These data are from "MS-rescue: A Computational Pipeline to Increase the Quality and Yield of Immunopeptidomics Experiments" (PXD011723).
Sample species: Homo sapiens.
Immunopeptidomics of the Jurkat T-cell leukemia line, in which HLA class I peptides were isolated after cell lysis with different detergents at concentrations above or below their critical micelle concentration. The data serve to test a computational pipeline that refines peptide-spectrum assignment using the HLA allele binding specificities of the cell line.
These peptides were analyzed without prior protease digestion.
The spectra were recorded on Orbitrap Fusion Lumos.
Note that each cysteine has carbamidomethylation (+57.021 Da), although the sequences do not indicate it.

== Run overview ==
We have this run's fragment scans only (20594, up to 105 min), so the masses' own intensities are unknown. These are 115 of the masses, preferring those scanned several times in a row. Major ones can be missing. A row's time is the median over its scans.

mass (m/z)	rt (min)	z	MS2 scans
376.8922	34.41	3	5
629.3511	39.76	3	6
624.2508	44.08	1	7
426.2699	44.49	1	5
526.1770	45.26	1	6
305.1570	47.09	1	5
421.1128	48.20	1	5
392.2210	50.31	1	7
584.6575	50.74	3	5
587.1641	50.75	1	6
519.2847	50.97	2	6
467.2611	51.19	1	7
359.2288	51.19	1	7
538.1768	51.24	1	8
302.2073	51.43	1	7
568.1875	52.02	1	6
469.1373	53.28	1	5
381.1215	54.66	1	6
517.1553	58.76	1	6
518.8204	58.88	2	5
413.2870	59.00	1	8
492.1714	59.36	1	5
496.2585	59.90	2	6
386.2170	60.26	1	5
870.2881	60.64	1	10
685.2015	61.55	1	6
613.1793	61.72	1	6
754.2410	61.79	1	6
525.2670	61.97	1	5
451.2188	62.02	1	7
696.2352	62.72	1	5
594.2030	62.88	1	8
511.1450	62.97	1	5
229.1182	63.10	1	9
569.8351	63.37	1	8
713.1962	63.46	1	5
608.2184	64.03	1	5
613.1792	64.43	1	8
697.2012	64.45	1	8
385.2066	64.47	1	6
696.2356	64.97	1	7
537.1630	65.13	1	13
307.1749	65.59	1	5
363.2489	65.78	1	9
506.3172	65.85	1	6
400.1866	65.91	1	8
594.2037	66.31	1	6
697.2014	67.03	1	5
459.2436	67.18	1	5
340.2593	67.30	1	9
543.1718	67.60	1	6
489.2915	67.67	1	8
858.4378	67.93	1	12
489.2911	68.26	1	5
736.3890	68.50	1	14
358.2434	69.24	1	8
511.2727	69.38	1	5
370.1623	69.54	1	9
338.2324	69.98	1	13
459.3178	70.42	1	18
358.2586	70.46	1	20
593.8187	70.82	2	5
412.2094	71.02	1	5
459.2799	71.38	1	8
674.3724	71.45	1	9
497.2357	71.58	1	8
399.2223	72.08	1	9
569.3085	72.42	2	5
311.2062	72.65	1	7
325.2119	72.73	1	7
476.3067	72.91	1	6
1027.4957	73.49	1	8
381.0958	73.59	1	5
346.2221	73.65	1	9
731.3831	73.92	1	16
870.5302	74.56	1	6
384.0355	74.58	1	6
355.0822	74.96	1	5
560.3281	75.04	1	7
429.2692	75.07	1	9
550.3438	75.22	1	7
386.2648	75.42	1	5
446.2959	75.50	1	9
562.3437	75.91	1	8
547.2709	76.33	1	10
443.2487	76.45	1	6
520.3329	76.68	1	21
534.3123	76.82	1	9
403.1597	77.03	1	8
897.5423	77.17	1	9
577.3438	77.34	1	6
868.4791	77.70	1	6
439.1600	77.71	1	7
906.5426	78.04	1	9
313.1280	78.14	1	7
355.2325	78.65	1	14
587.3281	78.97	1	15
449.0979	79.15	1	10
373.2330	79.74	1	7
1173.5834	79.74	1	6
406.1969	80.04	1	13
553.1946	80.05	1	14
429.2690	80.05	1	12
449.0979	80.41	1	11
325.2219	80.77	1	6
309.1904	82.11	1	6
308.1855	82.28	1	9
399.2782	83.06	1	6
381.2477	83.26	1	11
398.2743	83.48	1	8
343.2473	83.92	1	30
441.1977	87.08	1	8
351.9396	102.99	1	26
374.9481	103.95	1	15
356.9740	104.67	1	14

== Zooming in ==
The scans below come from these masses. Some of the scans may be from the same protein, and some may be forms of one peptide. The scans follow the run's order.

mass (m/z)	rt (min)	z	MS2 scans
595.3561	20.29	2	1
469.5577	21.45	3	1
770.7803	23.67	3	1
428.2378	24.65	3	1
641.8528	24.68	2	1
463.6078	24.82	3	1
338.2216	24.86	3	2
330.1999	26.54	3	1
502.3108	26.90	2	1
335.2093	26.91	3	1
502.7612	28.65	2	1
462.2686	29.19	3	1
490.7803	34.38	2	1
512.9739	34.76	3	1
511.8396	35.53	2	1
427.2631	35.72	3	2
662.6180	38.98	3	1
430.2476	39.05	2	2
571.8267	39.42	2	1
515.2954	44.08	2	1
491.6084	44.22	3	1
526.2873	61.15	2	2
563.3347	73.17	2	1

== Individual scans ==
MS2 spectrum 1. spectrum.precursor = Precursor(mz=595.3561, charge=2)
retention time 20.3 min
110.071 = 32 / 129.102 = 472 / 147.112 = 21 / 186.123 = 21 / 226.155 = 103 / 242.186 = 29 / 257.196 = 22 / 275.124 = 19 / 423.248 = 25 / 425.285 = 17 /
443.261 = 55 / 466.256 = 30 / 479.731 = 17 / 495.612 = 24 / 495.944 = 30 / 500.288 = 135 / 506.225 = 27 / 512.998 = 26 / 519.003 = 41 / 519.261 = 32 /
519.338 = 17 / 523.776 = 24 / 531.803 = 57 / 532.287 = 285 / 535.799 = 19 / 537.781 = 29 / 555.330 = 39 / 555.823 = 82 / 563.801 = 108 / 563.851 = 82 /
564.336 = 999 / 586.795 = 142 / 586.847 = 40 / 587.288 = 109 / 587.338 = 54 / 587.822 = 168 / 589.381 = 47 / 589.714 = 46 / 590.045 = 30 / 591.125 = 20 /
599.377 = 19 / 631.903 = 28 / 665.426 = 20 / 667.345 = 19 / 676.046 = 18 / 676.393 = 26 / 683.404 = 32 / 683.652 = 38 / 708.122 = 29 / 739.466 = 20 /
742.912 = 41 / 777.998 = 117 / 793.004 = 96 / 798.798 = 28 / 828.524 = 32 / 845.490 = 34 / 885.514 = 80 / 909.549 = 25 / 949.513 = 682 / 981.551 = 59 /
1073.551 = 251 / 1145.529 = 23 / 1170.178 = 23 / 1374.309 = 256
Ranked matches: unknown

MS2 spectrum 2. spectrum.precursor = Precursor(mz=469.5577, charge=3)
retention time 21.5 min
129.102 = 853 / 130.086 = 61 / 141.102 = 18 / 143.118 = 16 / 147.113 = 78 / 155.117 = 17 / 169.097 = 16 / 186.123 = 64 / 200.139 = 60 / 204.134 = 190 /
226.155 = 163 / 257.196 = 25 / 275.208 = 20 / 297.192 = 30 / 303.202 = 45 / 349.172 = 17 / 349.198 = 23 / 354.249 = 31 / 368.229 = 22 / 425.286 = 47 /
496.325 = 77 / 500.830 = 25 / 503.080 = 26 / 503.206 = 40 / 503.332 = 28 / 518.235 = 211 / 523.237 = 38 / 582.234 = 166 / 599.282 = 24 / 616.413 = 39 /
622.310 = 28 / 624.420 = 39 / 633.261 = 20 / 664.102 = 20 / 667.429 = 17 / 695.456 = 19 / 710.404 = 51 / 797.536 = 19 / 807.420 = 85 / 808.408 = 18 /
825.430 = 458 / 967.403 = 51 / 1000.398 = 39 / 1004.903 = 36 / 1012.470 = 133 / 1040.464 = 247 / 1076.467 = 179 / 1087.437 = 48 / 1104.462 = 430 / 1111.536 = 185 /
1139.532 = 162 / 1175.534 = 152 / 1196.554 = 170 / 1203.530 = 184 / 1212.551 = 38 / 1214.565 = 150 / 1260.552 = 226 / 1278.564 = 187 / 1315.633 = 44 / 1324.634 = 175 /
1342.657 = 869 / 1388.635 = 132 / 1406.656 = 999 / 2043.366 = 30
Ranked matches:
1. RM[+15.9949]YDDRNHVGK	99%
Explained peaks:
ion	m/z
y(1)	147.113
y(2)	204.134
y(3)	303.202
y(6)	710.404
y(7)	825.430
b(4)	582.234
b(7)	967.403
b(8)	1104.462
b(9)	1203.530
b(10)	1260.552
y(1)-H2O	129.102
y(1)-NH3	130.086
y(2)-H2O	186.123
y(7)-H2O	807.420
y(7)-NH3	808.408
b(4)-CH4SO	518.235
b(5)-CH4SO	633.261
b(8)-CH4SO	1040.464
b(8)-NH3	1087.437
b(9)-CH4SO	1139.532
b(10)-CH4SO	1196.554
a(8)	1076.467
a(9)	1175.534
parent	1406.656
internal-DRNH	523.237

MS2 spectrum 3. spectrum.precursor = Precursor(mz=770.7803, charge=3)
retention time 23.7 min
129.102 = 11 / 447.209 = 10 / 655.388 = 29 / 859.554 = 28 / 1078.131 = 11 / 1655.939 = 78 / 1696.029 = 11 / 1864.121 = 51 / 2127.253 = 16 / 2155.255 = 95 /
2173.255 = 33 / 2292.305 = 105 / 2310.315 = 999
Ranked matches:
1. KIRAADKRSKALKASAPAPGHH	60%
Explained peaks:
ion	m/z
y(4)	447.209
y(16)	1655.939
b(6)	655.388
b(16)	1696.029
b(18)	1864.121
b(21)	2155.255
b(21)^2+	1078.131
a(21)	2127.253
parent	2310.315

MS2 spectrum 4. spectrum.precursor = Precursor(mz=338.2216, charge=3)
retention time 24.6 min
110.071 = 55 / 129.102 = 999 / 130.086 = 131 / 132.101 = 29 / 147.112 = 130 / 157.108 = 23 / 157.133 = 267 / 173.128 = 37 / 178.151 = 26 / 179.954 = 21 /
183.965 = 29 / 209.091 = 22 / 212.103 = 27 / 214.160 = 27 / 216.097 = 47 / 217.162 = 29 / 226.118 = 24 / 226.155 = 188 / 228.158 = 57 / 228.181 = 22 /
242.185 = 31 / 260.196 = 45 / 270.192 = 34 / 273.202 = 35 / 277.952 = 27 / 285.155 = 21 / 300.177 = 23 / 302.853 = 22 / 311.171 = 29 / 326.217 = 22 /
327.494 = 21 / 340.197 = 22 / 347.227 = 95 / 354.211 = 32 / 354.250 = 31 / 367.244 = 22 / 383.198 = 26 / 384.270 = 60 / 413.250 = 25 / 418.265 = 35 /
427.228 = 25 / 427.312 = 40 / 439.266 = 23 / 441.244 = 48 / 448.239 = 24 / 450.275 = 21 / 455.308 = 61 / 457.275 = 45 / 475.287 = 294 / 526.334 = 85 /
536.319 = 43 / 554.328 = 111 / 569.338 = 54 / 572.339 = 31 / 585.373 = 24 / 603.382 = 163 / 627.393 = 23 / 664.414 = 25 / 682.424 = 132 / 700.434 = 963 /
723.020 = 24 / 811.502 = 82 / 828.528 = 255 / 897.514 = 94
Ranked matches:
1. ALKPKGASLK	99%
Explained peaks:
ion	m/z
y(1)	147.112
y(2)	260.196
y(3)	347.227
y(4)	418.265
y(5)	475.287
y(6)	603.382
y(7)	700.434
y(8)	828.528
y(1)-H2O	129.102
y(1)-NH3	130.086
y(2)-H2O	242.185
y(5)-H2O	457.275
y(6)-H2O	585.373
y(7)-H2O	682.424
y(8)-NH3	811.502
a(2)	157.133
internal-GAS	216.097
internal-KP	226.155
internal-PKGA	354.211
internal-KPK	354.250
internal-PKGAS	441.244
internal-PKGASL	554.328

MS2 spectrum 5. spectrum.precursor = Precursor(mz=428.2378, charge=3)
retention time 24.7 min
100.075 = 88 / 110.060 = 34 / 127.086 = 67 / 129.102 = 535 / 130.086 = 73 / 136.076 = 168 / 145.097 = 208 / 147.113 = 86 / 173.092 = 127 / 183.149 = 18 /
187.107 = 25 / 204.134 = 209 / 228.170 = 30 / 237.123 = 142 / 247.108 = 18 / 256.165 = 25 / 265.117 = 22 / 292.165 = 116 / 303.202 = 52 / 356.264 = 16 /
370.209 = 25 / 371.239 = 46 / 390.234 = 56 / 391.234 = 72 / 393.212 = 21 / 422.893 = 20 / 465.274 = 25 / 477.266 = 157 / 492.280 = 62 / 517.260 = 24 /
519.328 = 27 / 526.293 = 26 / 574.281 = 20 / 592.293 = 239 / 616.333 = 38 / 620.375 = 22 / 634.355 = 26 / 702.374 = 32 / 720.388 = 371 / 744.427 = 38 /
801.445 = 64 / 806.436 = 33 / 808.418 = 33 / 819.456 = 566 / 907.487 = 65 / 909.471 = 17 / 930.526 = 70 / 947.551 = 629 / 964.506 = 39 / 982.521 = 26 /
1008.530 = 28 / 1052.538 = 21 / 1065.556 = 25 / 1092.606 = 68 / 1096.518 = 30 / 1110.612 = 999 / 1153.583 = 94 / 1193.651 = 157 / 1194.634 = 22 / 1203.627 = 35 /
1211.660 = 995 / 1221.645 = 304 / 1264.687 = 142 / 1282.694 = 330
Ranked matches:
1. ATYKVKDSSVGK	99%
Explained peaks:
ion	m/z
y(1)	147.113
y(2)	204.134
y(3)	303.202
y(4)	390.234
y(5)	477.266
y(6)	592.293
y(7)	720.388
y(8)	819.456
y(9)	947.551
y(10)	1110.612
y(11)	1211.660
b(2)	173.092
b(7)	806.436
y(1)-H2O	129.102
y(1)-NH3	130.086
y(2)-NH3	187.107
y(6)-H2O	574.281
y(7)-H2O	702.374
y(8)-H2O	801.445
y(9)-NH3	930.526
y(9)-H2O^2+	465.274
y(10)-H2O	1092.606
y(11)-H2O	1193.651
y(11)-NH3	1194.634
a(2)	145.097
parent	1282.694
internal-KV	228.170
internal-TY-CO	237.123
internal-TY-H2O	247.108
internal-TY	265.117
internal-YK	292.165
internal-KVK	356.264
internal-YKV	391.234
internal-TYK	393.212
internal-TYKV	492.280
internal-YKVK	519.328
Imm-Y	136.076

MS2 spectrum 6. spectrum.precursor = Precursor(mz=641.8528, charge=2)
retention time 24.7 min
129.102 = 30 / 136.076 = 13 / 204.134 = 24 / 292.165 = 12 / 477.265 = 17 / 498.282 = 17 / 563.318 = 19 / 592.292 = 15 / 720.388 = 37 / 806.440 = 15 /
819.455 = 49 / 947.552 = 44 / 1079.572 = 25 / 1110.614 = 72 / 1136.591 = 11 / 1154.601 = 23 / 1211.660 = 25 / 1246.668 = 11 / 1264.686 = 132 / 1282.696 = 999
Same neutral mass as scan 5, in a different charge state and at about the same time. The peaks in common include that scan's y(2), y(5), y(6), y(7), y(8), y(9), y(10) and y(11).
Ranked matches:
1. ATYKVKDSSVGK	99%
Explained peaks:
ion	m/z
y(2)	204.134
y(5)	477.265
y(6)	592.292
y(7)	720.388
y(8)	819.455
y(9)	947.552
y(10)	1110.614
y(11)	1211.660
b(5)	563.318
b(7)	806.440
b(10)	1079.572
b(11)	1136.591
y(1)-H2O	129.102
parent	1282.696
Imm-Y	136.076

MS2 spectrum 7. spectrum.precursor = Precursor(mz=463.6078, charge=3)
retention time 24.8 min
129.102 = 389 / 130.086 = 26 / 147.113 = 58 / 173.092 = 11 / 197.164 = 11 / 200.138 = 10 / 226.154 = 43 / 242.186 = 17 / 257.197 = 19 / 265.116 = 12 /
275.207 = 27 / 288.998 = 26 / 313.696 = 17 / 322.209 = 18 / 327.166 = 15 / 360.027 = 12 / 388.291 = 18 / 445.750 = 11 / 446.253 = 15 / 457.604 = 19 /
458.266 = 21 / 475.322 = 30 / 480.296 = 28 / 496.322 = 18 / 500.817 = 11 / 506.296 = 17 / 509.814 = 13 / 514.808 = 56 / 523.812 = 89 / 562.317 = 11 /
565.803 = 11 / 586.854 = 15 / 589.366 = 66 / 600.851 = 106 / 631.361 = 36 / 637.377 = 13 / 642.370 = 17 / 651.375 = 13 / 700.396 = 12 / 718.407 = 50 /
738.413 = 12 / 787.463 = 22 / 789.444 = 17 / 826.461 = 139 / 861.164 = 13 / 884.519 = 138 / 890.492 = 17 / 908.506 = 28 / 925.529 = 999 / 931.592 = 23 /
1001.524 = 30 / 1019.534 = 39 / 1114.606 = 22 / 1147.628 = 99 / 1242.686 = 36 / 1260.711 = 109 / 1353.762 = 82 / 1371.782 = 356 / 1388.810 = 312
Ranked matches:
1. KLKETAENSLKK	99%
Explained peaks:
ion	m/z
y(1)	147.113
y(2)	275.207
y(3)	388.291
y(4)	475.322
y(5)	589.366
y(6)	718.407
y(7)	789.444
y(8)	890.492
y(8)^2+	445.750
y(9)	1019.534
y(10)	1147.628
y(11)	1260.711
b(2)	242.186
b(9)	1001.524
b(10)	1114.606
y(1)-H2O	129.102
y(1)-NH3	130.086
y(2)-H2O	257.197
y(6)-H2O	700.396
y(10)-NH3^2+	565.803
parent-H2O^3+	457.604
parent	1388.810

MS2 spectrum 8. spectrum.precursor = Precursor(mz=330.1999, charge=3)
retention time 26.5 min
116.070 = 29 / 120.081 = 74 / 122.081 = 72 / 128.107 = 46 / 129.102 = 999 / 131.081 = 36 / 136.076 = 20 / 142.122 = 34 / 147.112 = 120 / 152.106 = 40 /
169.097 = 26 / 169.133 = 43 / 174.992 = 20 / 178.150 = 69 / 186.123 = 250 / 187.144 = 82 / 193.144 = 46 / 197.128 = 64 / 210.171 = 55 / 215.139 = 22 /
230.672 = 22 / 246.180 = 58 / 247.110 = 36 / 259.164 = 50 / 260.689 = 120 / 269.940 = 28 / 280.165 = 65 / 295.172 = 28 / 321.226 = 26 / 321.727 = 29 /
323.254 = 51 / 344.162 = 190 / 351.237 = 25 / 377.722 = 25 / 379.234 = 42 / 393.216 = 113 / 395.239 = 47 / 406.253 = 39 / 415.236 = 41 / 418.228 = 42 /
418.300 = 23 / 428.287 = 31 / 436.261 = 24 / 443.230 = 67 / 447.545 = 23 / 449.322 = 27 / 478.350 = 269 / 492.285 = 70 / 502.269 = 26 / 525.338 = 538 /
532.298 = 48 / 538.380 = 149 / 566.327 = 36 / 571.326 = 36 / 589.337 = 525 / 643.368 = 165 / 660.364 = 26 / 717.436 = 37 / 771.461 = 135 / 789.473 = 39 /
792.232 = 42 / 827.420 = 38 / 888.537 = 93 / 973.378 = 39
Ranked matches:
1. LTGKPVM[+15.9949]VK	99%
Explained peaks:
ion	m/z
y(1)	147.112
y(2)	246.180
y(3)	393.216
y(4)	492.285
y(5)	589.337
y(5)^2+	295.172
y(6)	717.436
b(2)	215.139
y(1)-H2O	129.102
y(4)-CH4SO	428.287
y(5)-CH4SO	525.338
b(2)-H2O	197.128
a(2)	187.144

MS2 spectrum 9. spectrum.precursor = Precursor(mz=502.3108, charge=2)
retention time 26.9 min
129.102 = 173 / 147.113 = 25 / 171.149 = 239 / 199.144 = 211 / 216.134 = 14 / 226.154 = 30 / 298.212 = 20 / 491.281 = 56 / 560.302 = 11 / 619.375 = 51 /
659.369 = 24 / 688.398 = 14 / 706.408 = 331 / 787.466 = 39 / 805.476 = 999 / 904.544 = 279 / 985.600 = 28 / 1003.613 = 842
Ranked matches:
1. VVVSKSGSLK	99%
Explained peaks:
ion	m/z
y(1)	147.113
y(5)	491.281
y(6)	619.375
y(7)	706.408
y(8)	805.476
y(9)	904.544
b(2)	199.144
b(3)	298.212
y(1)-H2O	129.102
y(7)-H2O	688.398
y(8)-H2O	787.466
a(2)	171.149
parent	1003.613
internal-SK	216.134

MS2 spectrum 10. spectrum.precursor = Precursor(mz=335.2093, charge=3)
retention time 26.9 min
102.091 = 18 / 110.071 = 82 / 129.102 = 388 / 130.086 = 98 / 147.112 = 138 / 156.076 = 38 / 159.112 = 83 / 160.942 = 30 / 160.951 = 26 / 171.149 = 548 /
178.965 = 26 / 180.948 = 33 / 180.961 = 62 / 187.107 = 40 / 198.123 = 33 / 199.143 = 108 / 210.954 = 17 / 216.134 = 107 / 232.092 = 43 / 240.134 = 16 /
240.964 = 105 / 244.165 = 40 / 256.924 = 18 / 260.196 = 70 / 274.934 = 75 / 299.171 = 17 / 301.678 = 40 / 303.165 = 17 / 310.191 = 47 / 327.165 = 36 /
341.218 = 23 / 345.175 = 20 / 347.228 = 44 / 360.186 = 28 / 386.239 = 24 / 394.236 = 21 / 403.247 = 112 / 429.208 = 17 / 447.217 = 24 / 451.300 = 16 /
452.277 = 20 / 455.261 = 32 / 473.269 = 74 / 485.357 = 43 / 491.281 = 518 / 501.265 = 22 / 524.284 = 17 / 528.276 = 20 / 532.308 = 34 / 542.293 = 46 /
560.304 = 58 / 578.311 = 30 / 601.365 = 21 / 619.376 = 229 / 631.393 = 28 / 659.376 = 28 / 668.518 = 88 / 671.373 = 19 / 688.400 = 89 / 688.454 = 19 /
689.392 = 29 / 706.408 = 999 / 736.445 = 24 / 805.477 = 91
The same neutral mass as scan 9, at another charge and at about the same time. The peaks in common include that scan's b(2), y(1), y(5), y(6), y(7) and y(8).
Ranked matches:
1. VVVSKSGSLK	99%
Explained peaks:
ion	m/z
y(1)	147.112
y(2)	260.196
y(3)	347.228
y(5)	491.281
y(6)	619.376
y(6)^2+	310.191
y(7)	706.408
y(8)	805.477
b(2)	199.143
y(1)-H2O	129.102
y(1)-NH3	130.086
y(4)-H2O	386.239
y(5)-H2O	473.269
y(6)-H2O	601.365
y(6)-NH3^2+	301.678
y(7)-H2O	688.400
y(8)-H2O^2+	394.236
a(2)	171.149
internal-VS-CO	159.112
internal-VS	187.107
internal-SK-H2O	198.123
internal-SK	216.134
internal-SGS	232.092
internal-SKS	303.165
internal-SGSL	345.175
internal-SKSG	360.186

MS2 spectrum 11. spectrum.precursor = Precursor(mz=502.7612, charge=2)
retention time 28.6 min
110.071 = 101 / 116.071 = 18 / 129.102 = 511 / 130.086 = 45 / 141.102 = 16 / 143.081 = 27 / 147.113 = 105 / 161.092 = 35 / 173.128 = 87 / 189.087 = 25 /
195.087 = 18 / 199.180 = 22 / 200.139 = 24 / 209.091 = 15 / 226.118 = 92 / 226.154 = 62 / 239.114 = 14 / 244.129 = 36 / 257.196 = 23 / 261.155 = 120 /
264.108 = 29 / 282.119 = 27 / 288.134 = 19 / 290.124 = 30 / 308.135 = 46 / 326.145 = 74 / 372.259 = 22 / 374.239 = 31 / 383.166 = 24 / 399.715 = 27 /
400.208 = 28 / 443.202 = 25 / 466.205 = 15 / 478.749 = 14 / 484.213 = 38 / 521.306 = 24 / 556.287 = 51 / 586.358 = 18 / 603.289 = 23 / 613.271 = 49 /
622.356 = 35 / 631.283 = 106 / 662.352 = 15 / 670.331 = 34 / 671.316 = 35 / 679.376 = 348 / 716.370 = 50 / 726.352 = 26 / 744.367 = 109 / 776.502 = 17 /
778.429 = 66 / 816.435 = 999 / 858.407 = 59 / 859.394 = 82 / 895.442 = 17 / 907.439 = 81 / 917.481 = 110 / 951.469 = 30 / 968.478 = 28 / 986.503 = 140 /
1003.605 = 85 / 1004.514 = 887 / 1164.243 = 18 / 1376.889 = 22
Ranked matches:
1. STHGTFLNK	99%
Explained peaks:
ion	m/z
y(1)	147.113
y(2)	261.155
y(3)	374.239
y(4)	521.306
y(5)	622.356
y(6)	679.376
y(7)	816.435
y(8)	917.481
b(2)	189.087
b(3)	326.145
b(4)	383.166
b(5)	484.213
b(6)	631.283
b(7)	744.367
b(8)	858.407
y(1)-H2O	129.102
y(1)-NH3	130.086
y(2)-NH3	244.129
y(6)-NH3	662.352
y(7)-H2O^2+	399.715
y(7)-NH3^2+	400.208
b(3)-H2O	308.135
b(5)-H2O	466.205
b(6)-H2O	613.271
b(7)-H2O	726.352
a(2)	161.092
a(6)	603.289
a(7)	716.370
parent	1004.514
internal-HG	195.087
internal-TH	239.114
internal-HGTF	443.202
Imm-H	110.071

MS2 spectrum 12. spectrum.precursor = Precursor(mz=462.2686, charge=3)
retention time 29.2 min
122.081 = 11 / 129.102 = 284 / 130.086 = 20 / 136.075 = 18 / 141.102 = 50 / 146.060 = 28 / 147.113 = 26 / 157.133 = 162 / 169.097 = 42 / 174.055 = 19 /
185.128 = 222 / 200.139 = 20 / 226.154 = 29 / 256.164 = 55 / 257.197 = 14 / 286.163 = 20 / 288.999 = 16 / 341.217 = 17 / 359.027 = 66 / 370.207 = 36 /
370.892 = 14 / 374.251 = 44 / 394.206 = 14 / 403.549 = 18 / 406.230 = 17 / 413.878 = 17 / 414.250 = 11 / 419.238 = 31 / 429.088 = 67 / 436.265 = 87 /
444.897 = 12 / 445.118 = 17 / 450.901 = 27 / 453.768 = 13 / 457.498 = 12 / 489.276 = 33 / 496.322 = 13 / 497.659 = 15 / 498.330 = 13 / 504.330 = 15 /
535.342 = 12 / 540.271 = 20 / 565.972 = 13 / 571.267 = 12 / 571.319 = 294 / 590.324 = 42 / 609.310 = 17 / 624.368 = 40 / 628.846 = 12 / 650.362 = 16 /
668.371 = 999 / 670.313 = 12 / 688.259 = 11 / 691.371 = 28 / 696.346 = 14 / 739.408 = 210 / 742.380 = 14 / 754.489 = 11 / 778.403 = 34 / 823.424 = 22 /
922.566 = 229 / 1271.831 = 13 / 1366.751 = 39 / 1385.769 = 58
Ranked matches: none found

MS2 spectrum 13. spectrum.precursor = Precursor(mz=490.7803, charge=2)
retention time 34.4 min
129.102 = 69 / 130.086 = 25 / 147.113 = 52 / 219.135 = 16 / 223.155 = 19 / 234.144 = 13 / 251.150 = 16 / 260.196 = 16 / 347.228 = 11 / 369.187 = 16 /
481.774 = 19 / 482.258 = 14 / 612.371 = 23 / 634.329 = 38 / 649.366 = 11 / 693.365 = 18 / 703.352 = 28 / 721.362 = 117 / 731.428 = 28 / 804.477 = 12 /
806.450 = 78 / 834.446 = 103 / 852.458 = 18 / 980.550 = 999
Ranked matches:
1. [-17.0265]-QTRPPASLK	99%
Explained peaks:
ion	m/z
y(1)	147.113
y(2)	260.196
y(3)	347.228
y(6)	612.371
b(3)	369.187
b(6)	634.329
b(7)	721.362
b(8)	834.446
y(1)-H2O	129.102
y(1)-NH3	130.086
b(7)-H2O	703.352
a(7)	693.365
a(8)	806.450
parent-H2O^2+	481.774
parent	980.550

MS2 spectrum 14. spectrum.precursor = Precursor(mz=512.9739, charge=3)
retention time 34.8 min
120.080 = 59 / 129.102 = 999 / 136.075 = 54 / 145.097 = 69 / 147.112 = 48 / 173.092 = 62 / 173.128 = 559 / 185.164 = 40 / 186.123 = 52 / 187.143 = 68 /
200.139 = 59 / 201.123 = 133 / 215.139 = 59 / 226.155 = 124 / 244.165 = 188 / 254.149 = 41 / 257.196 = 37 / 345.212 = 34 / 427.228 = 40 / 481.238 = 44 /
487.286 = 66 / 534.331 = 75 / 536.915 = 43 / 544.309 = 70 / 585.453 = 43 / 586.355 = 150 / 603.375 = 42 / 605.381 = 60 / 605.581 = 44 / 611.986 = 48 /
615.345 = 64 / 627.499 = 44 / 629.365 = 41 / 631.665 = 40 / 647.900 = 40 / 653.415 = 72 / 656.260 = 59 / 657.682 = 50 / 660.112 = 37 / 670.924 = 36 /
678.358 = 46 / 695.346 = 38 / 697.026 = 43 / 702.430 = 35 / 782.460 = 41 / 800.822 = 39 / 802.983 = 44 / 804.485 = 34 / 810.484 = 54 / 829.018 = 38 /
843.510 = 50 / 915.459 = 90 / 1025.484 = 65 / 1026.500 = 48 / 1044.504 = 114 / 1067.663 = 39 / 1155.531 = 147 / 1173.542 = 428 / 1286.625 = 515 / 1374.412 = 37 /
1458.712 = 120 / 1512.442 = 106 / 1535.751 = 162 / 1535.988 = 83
Ranked matches: unidentified

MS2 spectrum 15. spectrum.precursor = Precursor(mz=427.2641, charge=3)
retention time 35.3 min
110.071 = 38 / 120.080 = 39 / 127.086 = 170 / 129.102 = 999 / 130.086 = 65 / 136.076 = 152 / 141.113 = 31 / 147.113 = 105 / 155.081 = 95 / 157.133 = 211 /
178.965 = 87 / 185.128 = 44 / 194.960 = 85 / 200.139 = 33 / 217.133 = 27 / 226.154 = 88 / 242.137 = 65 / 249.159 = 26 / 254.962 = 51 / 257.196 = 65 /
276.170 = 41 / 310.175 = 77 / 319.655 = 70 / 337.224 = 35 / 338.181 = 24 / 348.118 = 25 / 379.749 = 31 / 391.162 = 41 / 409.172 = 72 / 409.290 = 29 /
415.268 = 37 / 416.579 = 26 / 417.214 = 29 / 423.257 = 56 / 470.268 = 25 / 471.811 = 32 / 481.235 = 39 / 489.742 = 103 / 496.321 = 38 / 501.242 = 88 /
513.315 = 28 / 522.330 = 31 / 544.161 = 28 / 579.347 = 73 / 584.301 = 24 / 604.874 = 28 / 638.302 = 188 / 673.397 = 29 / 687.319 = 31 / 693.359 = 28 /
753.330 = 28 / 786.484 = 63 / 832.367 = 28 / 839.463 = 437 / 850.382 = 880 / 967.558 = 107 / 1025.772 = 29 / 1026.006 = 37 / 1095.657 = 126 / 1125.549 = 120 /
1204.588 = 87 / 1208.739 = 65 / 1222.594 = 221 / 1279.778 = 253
Ranked matches:
1. ALKKPYGVLYK	99%
Explained peaks:
ion	m/z
y(1)	147.113
y(2)	310.175
y(3)	423.257
y(4)	522.330
y(5)	579.347
y(7)	839.463
y(8)	967.558
y(9)	1095.657
y(10)	1208.739
y(10)^2+	604.874
b(2)	185.128
y(1)-H2O	129.102
y(1)-NH3	130.086
a(2)	157.133
parent	1279.778
internal-PYGV	417.214
internal-PYGVLY	693.359
Imm-Y	136.076
Likely co-fragmented peptide: GPFKPDHYRY/3 at m/z 427.21, with b(2) 155.081, y(2) 338.181, y(3) 501.242, y(4) 638.302, y(5) 753.330, y(6) 850.382, y(8) 1125.549, y(9) 1222.594

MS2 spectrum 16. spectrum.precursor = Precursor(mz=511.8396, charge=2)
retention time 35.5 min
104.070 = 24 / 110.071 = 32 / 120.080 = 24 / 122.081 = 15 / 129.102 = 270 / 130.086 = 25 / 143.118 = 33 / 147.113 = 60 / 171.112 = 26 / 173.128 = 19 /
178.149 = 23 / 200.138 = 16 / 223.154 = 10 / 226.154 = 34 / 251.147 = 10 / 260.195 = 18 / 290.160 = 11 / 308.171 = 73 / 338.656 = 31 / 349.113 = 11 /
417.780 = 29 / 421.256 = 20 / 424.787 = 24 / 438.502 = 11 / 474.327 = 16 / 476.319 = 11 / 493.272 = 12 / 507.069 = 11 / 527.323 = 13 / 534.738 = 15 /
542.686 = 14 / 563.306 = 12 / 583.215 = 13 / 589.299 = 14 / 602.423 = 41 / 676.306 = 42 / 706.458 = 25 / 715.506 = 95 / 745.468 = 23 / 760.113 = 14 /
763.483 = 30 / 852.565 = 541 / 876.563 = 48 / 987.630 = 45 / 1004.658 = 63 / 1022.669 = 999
Ranked matches:
1. AVHLKTLLK	99%
Explained peaks:
ion	m/z
y(1)	147.113
y(2)	260.195
y(4)	474.327
y(5)	602.423
y(6)	715.506
y(7)	852.565
y(8)^2+	476.319
b(2)	171.112
b(3)	308.171
b(4)	421.256
b(7)	763.483
b(8)	876.563
y(1)-H2O	129.102
y(1)-NH3	130.086
y(7)-H2O^2+	417.780
b(3)-H2O	290.160
b(7)-H2O	745.468
a(2)	143.118
parent	1022.669
Imm-H	110.071

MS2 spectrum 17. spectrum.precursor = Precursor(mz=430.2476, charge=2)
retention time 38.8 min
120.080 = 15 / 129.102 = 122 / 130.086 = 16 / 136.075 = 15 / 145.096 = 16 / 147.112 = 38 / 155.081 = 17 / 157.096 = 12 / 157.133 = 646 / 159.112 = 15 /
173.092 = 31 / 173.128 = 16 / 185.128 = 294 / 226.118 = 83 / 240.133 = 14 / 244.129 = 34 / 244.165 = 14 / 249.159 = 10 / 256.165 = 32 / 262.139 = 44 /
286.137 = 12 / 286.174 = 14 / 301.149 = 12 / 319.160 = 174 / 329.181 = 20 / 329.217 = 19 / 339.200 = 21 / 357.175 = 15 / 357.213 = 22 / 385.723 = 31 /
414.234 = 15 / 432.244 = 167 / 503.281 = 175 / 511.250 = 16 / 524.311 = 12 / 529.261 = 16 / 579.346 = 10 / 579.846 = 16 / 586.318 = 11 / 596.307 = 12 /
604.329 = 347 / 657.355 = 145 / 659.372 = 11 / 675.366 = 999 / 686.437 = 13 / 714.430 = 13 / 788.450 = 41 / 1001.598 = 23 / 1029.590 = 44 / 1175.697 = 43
Ranked matches:
1. ALATALGDK	99%
Explained peaks:
ion	m/z
y(1)	147.112
y(2)	262.139
y(3)	319.160
y(4)	432.244
y(5)	503.281
y(6)	604.329
y(7)	675.366
y(8)	788.450
b(2)	185.128
b(3)	256.165
b(4)	357.213
y(1)-H2O	129.102
y(1)-NH3	130.086
y(2)-H2O	244.129
y(3)-H2O	301.149
y(4)-H2O	414.234
y(6)-H2O	586.318
y(7)-H2O	657.355
y(7)-H2O^2+	329.181
y(8)-H2O^2+	385.723
b(4)-H2O	339.200
a(2)	157.133
a(4)	329.217
internal-AT-CO	145.096
internal-AT-H2O	155.081
internal-AT	173.092
internal-LGD	286.137
internal-LAT	286.174
internal-ALGD	357.175

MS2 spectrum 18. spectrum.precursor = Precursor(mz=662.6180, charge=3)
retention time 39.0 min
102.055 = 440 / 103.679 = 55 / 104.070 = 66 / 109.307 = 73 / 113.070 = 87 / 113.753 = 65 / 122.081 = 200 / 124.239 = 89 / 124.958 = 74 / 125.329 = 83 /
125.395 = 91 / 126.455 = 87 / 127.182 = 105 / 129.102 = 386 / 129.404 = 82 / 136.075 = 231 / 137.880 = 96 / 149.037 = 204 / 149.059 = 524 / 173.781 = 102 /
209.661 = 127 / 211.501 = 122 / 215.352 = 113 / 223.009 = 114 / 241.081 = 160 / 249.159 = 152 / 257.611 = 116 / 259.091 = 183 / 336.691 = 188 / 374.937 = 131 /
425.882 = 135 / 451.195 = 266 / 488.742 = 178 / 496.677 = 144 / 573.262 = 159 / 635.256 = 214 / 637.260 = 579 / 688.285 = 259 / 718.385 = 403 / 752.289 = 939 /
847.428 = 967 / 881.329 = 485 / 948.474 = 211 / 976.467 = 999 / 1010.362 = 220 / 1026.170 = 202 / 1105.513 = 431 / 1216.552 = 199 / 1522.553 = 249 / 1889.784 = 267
Ranked matches:
1. YIRGVEEEEEDGEM[+15.9949]RE	90%
Explained peaks:
ion	m/z
y(3)	451.195
y(5)	637.260
y(6)	752.289
y(7)	881.329
y(8)	1010.362
b(6)	718.385
b(7)	847.428
b(8)	976.467
b(8)^2+	488.742
b(9)	1105.513
y(5)-CH4SO	573.262
y(6)-CH4SO	688.285
y(8)-H2O^2+	496.677
b(10)-H2O	1216.552
a(2)	249.159
a(8)	948.474
internal-EE-H2O	241.081
internal-EE	259.091
Imm-E	102.055
Imm-Y	136.075

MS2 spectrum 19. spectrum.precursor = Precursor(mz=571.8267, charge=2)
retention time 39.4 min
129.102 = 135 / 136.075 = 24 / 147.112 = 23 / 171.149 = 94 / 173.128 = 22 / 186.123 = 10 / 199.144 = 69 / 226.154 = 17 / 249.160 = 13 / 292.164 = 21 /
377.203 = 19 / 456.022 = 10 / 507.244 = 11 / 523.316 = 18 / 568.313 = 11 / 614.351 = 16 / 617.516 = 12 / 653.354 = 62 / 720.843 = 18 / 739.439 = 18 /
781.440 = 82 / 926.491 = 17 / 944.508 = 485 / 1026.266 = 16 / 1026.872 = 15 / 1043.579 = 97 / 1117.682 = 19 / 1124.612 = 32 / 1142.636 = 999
Ranked matches:
1. VVYKYLTEK	99%
Explained peaks:
ion	m/z
y(1)	147.112
y(3)	377.203
y(6)	781.440
y(7)	944.508
y(8)	1043.579
b(2)	199.144
y(1)-H2O	129.102
y(7)-H2O	926.491
a(2)	171.149
parent	1142.636
internal-YK	292.164
internal-YLTE	507.244
internal-YKYL	568.313
Imm-Y	136.075

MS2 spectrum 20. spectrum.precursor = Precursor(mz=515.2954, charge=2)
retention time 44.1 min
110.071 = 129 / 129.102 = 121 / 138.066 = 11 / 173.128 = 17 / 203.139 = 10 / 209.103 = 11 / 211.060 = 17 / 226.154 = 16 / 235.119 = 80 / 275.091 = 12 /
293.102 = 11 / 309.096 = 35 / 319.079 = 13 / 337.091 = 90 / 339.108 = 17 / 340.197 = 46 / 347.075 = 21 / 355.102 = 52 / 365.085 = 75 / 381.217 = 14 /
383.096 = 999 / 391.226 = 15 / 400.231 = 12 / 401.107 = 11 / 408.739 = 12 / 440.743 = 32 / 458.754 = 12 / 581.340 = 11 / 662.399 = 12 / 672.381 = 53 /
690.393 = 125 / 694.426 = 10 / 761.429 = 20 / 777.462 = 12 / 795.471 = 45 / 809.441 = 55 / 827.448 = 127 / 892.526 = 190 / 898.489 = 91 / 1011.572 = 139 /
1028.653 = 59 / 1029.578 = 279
Ranked matches:
1. HPTLLQHAL	99%
Explained peaks:
ion	m/z
y(2)	203.139
y(3)	340.197
y(5)	581.340
y(6)	694.426
y(7)	795.471
y(8)	892.526
b(2)	235.119
b(6)	690.393
b(7)	827.448
b(8)	898.489
y(7)-H2O	777.462
b(6)-H2O	672.381
b(7)-H2O	809.441
b(8)-H2O^2+	440.743
a(6)	662.399
parent	1029.578
Imm-H	110.071

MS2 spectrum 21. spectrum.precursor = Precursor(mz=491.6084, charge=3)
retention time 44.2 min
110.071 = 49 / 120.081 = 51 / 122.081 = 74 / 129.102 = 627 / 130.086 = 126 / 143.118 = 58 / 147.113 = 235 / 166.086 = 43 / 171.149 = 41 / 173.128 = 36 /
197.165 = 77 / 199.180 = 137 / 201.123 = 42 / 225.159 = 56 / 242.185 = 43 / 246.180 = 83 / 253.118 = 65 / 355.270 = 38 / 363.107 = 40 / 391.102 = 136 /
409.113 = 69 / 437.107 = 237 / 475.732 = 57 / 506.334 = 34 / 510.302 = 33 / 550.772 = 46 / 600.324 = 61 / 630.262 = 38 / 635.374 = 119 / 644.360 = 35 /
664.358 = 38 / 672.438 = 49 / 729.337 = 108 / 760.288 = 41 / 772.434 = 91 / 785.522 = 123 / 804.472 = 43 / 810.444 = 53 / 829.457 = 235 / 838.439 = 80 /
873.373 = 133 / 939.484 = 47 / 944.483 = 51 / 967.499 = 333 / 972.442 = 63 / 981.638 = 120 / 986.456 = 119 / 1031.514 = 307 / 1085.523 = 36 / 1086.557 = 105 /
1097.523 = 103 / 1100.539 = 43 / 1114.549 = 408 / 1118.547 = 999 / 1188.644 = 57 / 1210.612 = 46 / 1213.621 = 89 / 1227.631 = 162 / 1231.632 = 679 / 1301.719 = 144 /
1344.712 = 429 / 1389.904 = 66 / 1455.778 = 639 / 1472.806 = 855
Ranked matches:
1. KLISSDGHEFIVK	99%
Explained peaks:
ion	m/z
y(1)	147.113
y(2)	246.180
y(4)	506.334
y(5)	635.374
y(6)	772.434
y(7)	829.457
y(8)	944.483
y(9)	1031.514
y(10)	1118.547
y(11)	1231.632
y(12)	1344.712
b(2)	242.185
b(3)	355.270
b(6)	644.360
b(8)	838.439
b(10)	1114.549
b(11)	1227.631
y(1)-H2O	129.102
y(1)-NH3	130.086
y(10)-H2O	1100.539
y(10)-H2O^2+	550.772
y(11)-H2O	1213.621
b(2)-NH3	225.159
b(9)-NH3^2+	475.732
b(10)-NH3	1097.523
b(11)-NH3	1210.612
a(8)	810.444
a(10)	1086.557
parent	1472.806
internal-IS-CO	173.128
internal-IS	201.123
Imm-H	110.071
Imm-F	120.081

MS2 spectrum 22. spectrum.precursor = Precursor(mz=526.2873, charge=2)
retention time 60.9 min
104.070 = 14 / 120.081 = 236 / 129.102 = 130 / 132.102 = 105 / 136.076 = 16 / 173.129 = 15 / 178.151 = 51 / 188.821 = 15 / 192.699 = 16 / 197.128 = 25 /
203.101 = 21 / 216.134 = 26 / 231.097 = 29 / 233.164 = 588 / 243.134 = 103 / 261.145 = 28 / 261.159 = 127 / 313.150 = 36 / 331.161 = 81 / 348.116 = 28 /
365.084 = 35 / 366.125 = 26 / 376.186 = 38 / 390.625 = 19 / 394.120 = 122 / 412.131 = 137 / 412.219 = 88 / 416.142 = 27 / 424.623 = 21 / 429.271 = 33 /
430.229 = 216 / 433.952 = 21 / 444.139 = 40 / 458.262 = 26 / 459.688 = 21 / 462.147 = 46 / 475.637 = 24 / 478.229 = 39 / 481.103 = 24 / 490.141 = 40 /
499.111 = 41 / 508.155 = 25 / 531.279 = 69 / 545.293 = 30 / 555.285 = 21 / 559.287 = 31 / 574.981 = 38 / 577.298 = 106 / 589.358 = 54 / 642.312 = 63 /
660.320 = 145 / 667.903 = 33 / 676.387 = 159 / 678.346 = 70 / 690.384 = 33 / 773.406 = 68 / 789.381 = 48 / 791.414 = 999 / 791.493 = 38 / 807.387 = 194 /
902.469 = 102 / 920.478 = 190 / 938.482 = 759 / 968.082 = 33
Ranked matches:
1. IFDSKVTEI	99%
Explained peaks:
ion	m/z
y(1)	132.102
y(2)	261.145
y(5)	589.358
y(6)	676.387
y(7)	791.414
y(8)	938.482
b(2)	261.159
b(3)	376.186
b(6)	690.384
b(8)	920.478
y(2)-H2O	243.134
b(8)-H2O	902.469
a(2)	233.164
internal-TE-CO	203.101
internal-SK	216.134
internal-TE	231.097
internal-DSK-H2O	313.150
internal-DSK	331.161
internal-DSKV	430.229
internal-KVTE	458.262
internal-FDSK	478.229
Imm-F	120.081

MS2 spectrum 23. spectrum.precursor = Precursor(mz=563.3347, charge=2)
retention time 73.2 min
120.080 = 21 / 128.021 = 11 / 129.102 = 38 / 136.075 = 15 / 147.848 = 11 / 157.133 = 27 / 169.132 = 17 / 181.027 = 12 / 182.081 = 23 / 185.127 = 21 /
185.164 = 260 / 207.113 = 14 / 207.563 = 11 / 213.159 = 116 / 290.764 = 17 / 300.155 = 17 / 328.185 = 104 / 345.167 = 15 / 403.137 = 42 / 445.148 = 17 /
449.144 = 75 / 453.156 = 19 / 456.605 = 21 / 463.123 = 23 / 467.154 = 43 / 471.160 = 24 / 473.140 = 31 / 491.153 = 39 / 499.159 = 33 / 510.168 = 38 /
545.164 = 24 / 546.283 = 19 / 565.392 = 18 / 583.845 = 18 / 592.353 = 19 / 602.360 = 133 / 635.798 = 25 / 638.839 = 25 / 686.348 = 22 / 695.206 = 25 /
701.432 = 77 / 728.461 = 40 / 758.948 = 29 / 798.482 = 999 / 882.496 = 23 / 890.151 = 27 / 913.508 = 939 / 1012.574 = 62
Ranked matches:
1. IVDPVSNLRL	99%
Explained peaks:
ion	m/z
y(5)	602.360
y(6)	701.432
y(7)	798.482
y(8)	913.508
y(9)	1012.574
b(2)	213.159
b(3)	328.185
a(2)	185.164

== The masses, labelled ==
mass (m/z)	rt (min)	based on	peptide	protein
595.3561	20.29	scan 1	not assigned	-
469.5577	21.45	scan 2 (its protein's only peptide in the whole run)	RM[+15.9949]YDDRNHVGK	DMTF1 (rests on one peptide)
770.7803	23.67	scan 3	KIRAADKRSKALKASAPAPGHH (uncertain)	ATP5MJ, if the peptide is right
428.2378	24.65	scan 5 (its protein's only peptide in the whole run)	ATYKVKDSSVGK	MLLT11 (rests on one peptide)
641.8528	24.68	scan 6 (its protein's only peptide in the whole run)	ATYKVKDSSVGK	MLLT11 (rests on one peptide)
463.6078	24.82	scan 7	KLKETAENSLKK	HSPH1
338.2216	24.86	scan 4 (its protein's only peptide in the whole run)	ALKPKGASLK	MRPL52 (rests on one peptide)
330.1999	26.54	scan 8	LTGKPVM[+15.9949]VK	SNRPF
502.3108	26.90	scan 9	VVVSKSGSLK	NOLC1
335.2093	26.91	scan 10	VVVSKSGSLK	NOLC1
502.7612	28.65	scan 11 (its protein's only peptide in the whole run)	STHGTFLNK	SLC4A1AP (rests on one peptide)
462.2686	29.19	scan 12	not assigned	-
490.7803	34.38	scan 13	[-17.0265]-QTRPPASLK	ECT2
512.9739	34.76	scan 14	not assigned	-
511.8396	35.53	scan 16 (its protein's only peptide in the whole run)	AVHLKTLLK	PNRC1 (rests on one peptide)
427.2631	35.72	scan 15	ALKKPYGVLYK	RPF2
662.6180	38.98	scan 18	YIRGVEEEEEDGEM[+15.9949]RE	SNRPF
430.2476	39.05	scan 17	ALATALGDK	LMNB1
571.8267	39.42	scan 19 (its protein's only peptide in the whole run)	VVYKYLTEK	TMEM41B (rests on one peptide)
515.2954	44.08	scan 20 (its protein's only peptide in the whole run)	HPTLLQHAL	NPRL3 (rests on one peptide)
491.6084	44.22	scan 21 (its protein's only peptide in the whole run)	KLISSDGHEFIVK	ELOC (rests on one peptide)
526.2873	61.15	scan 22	IFDSKVTEI	ECT2
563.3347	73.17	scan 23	IVDPVSNLRL	DSP

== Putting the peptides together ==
- Scans 8 and 18: 2 peptides of Small nuclear ribonucleoprotein F (SNRPF, P62306). These scans cover residues 14-22 and 71-86 of its 86 residues.
- Scans 13 and 22: 2 peptides of Protein ECT2 (ECT2, Q9H8V3). These scans cover residues 21-29 and 720-728 of its 914 residues.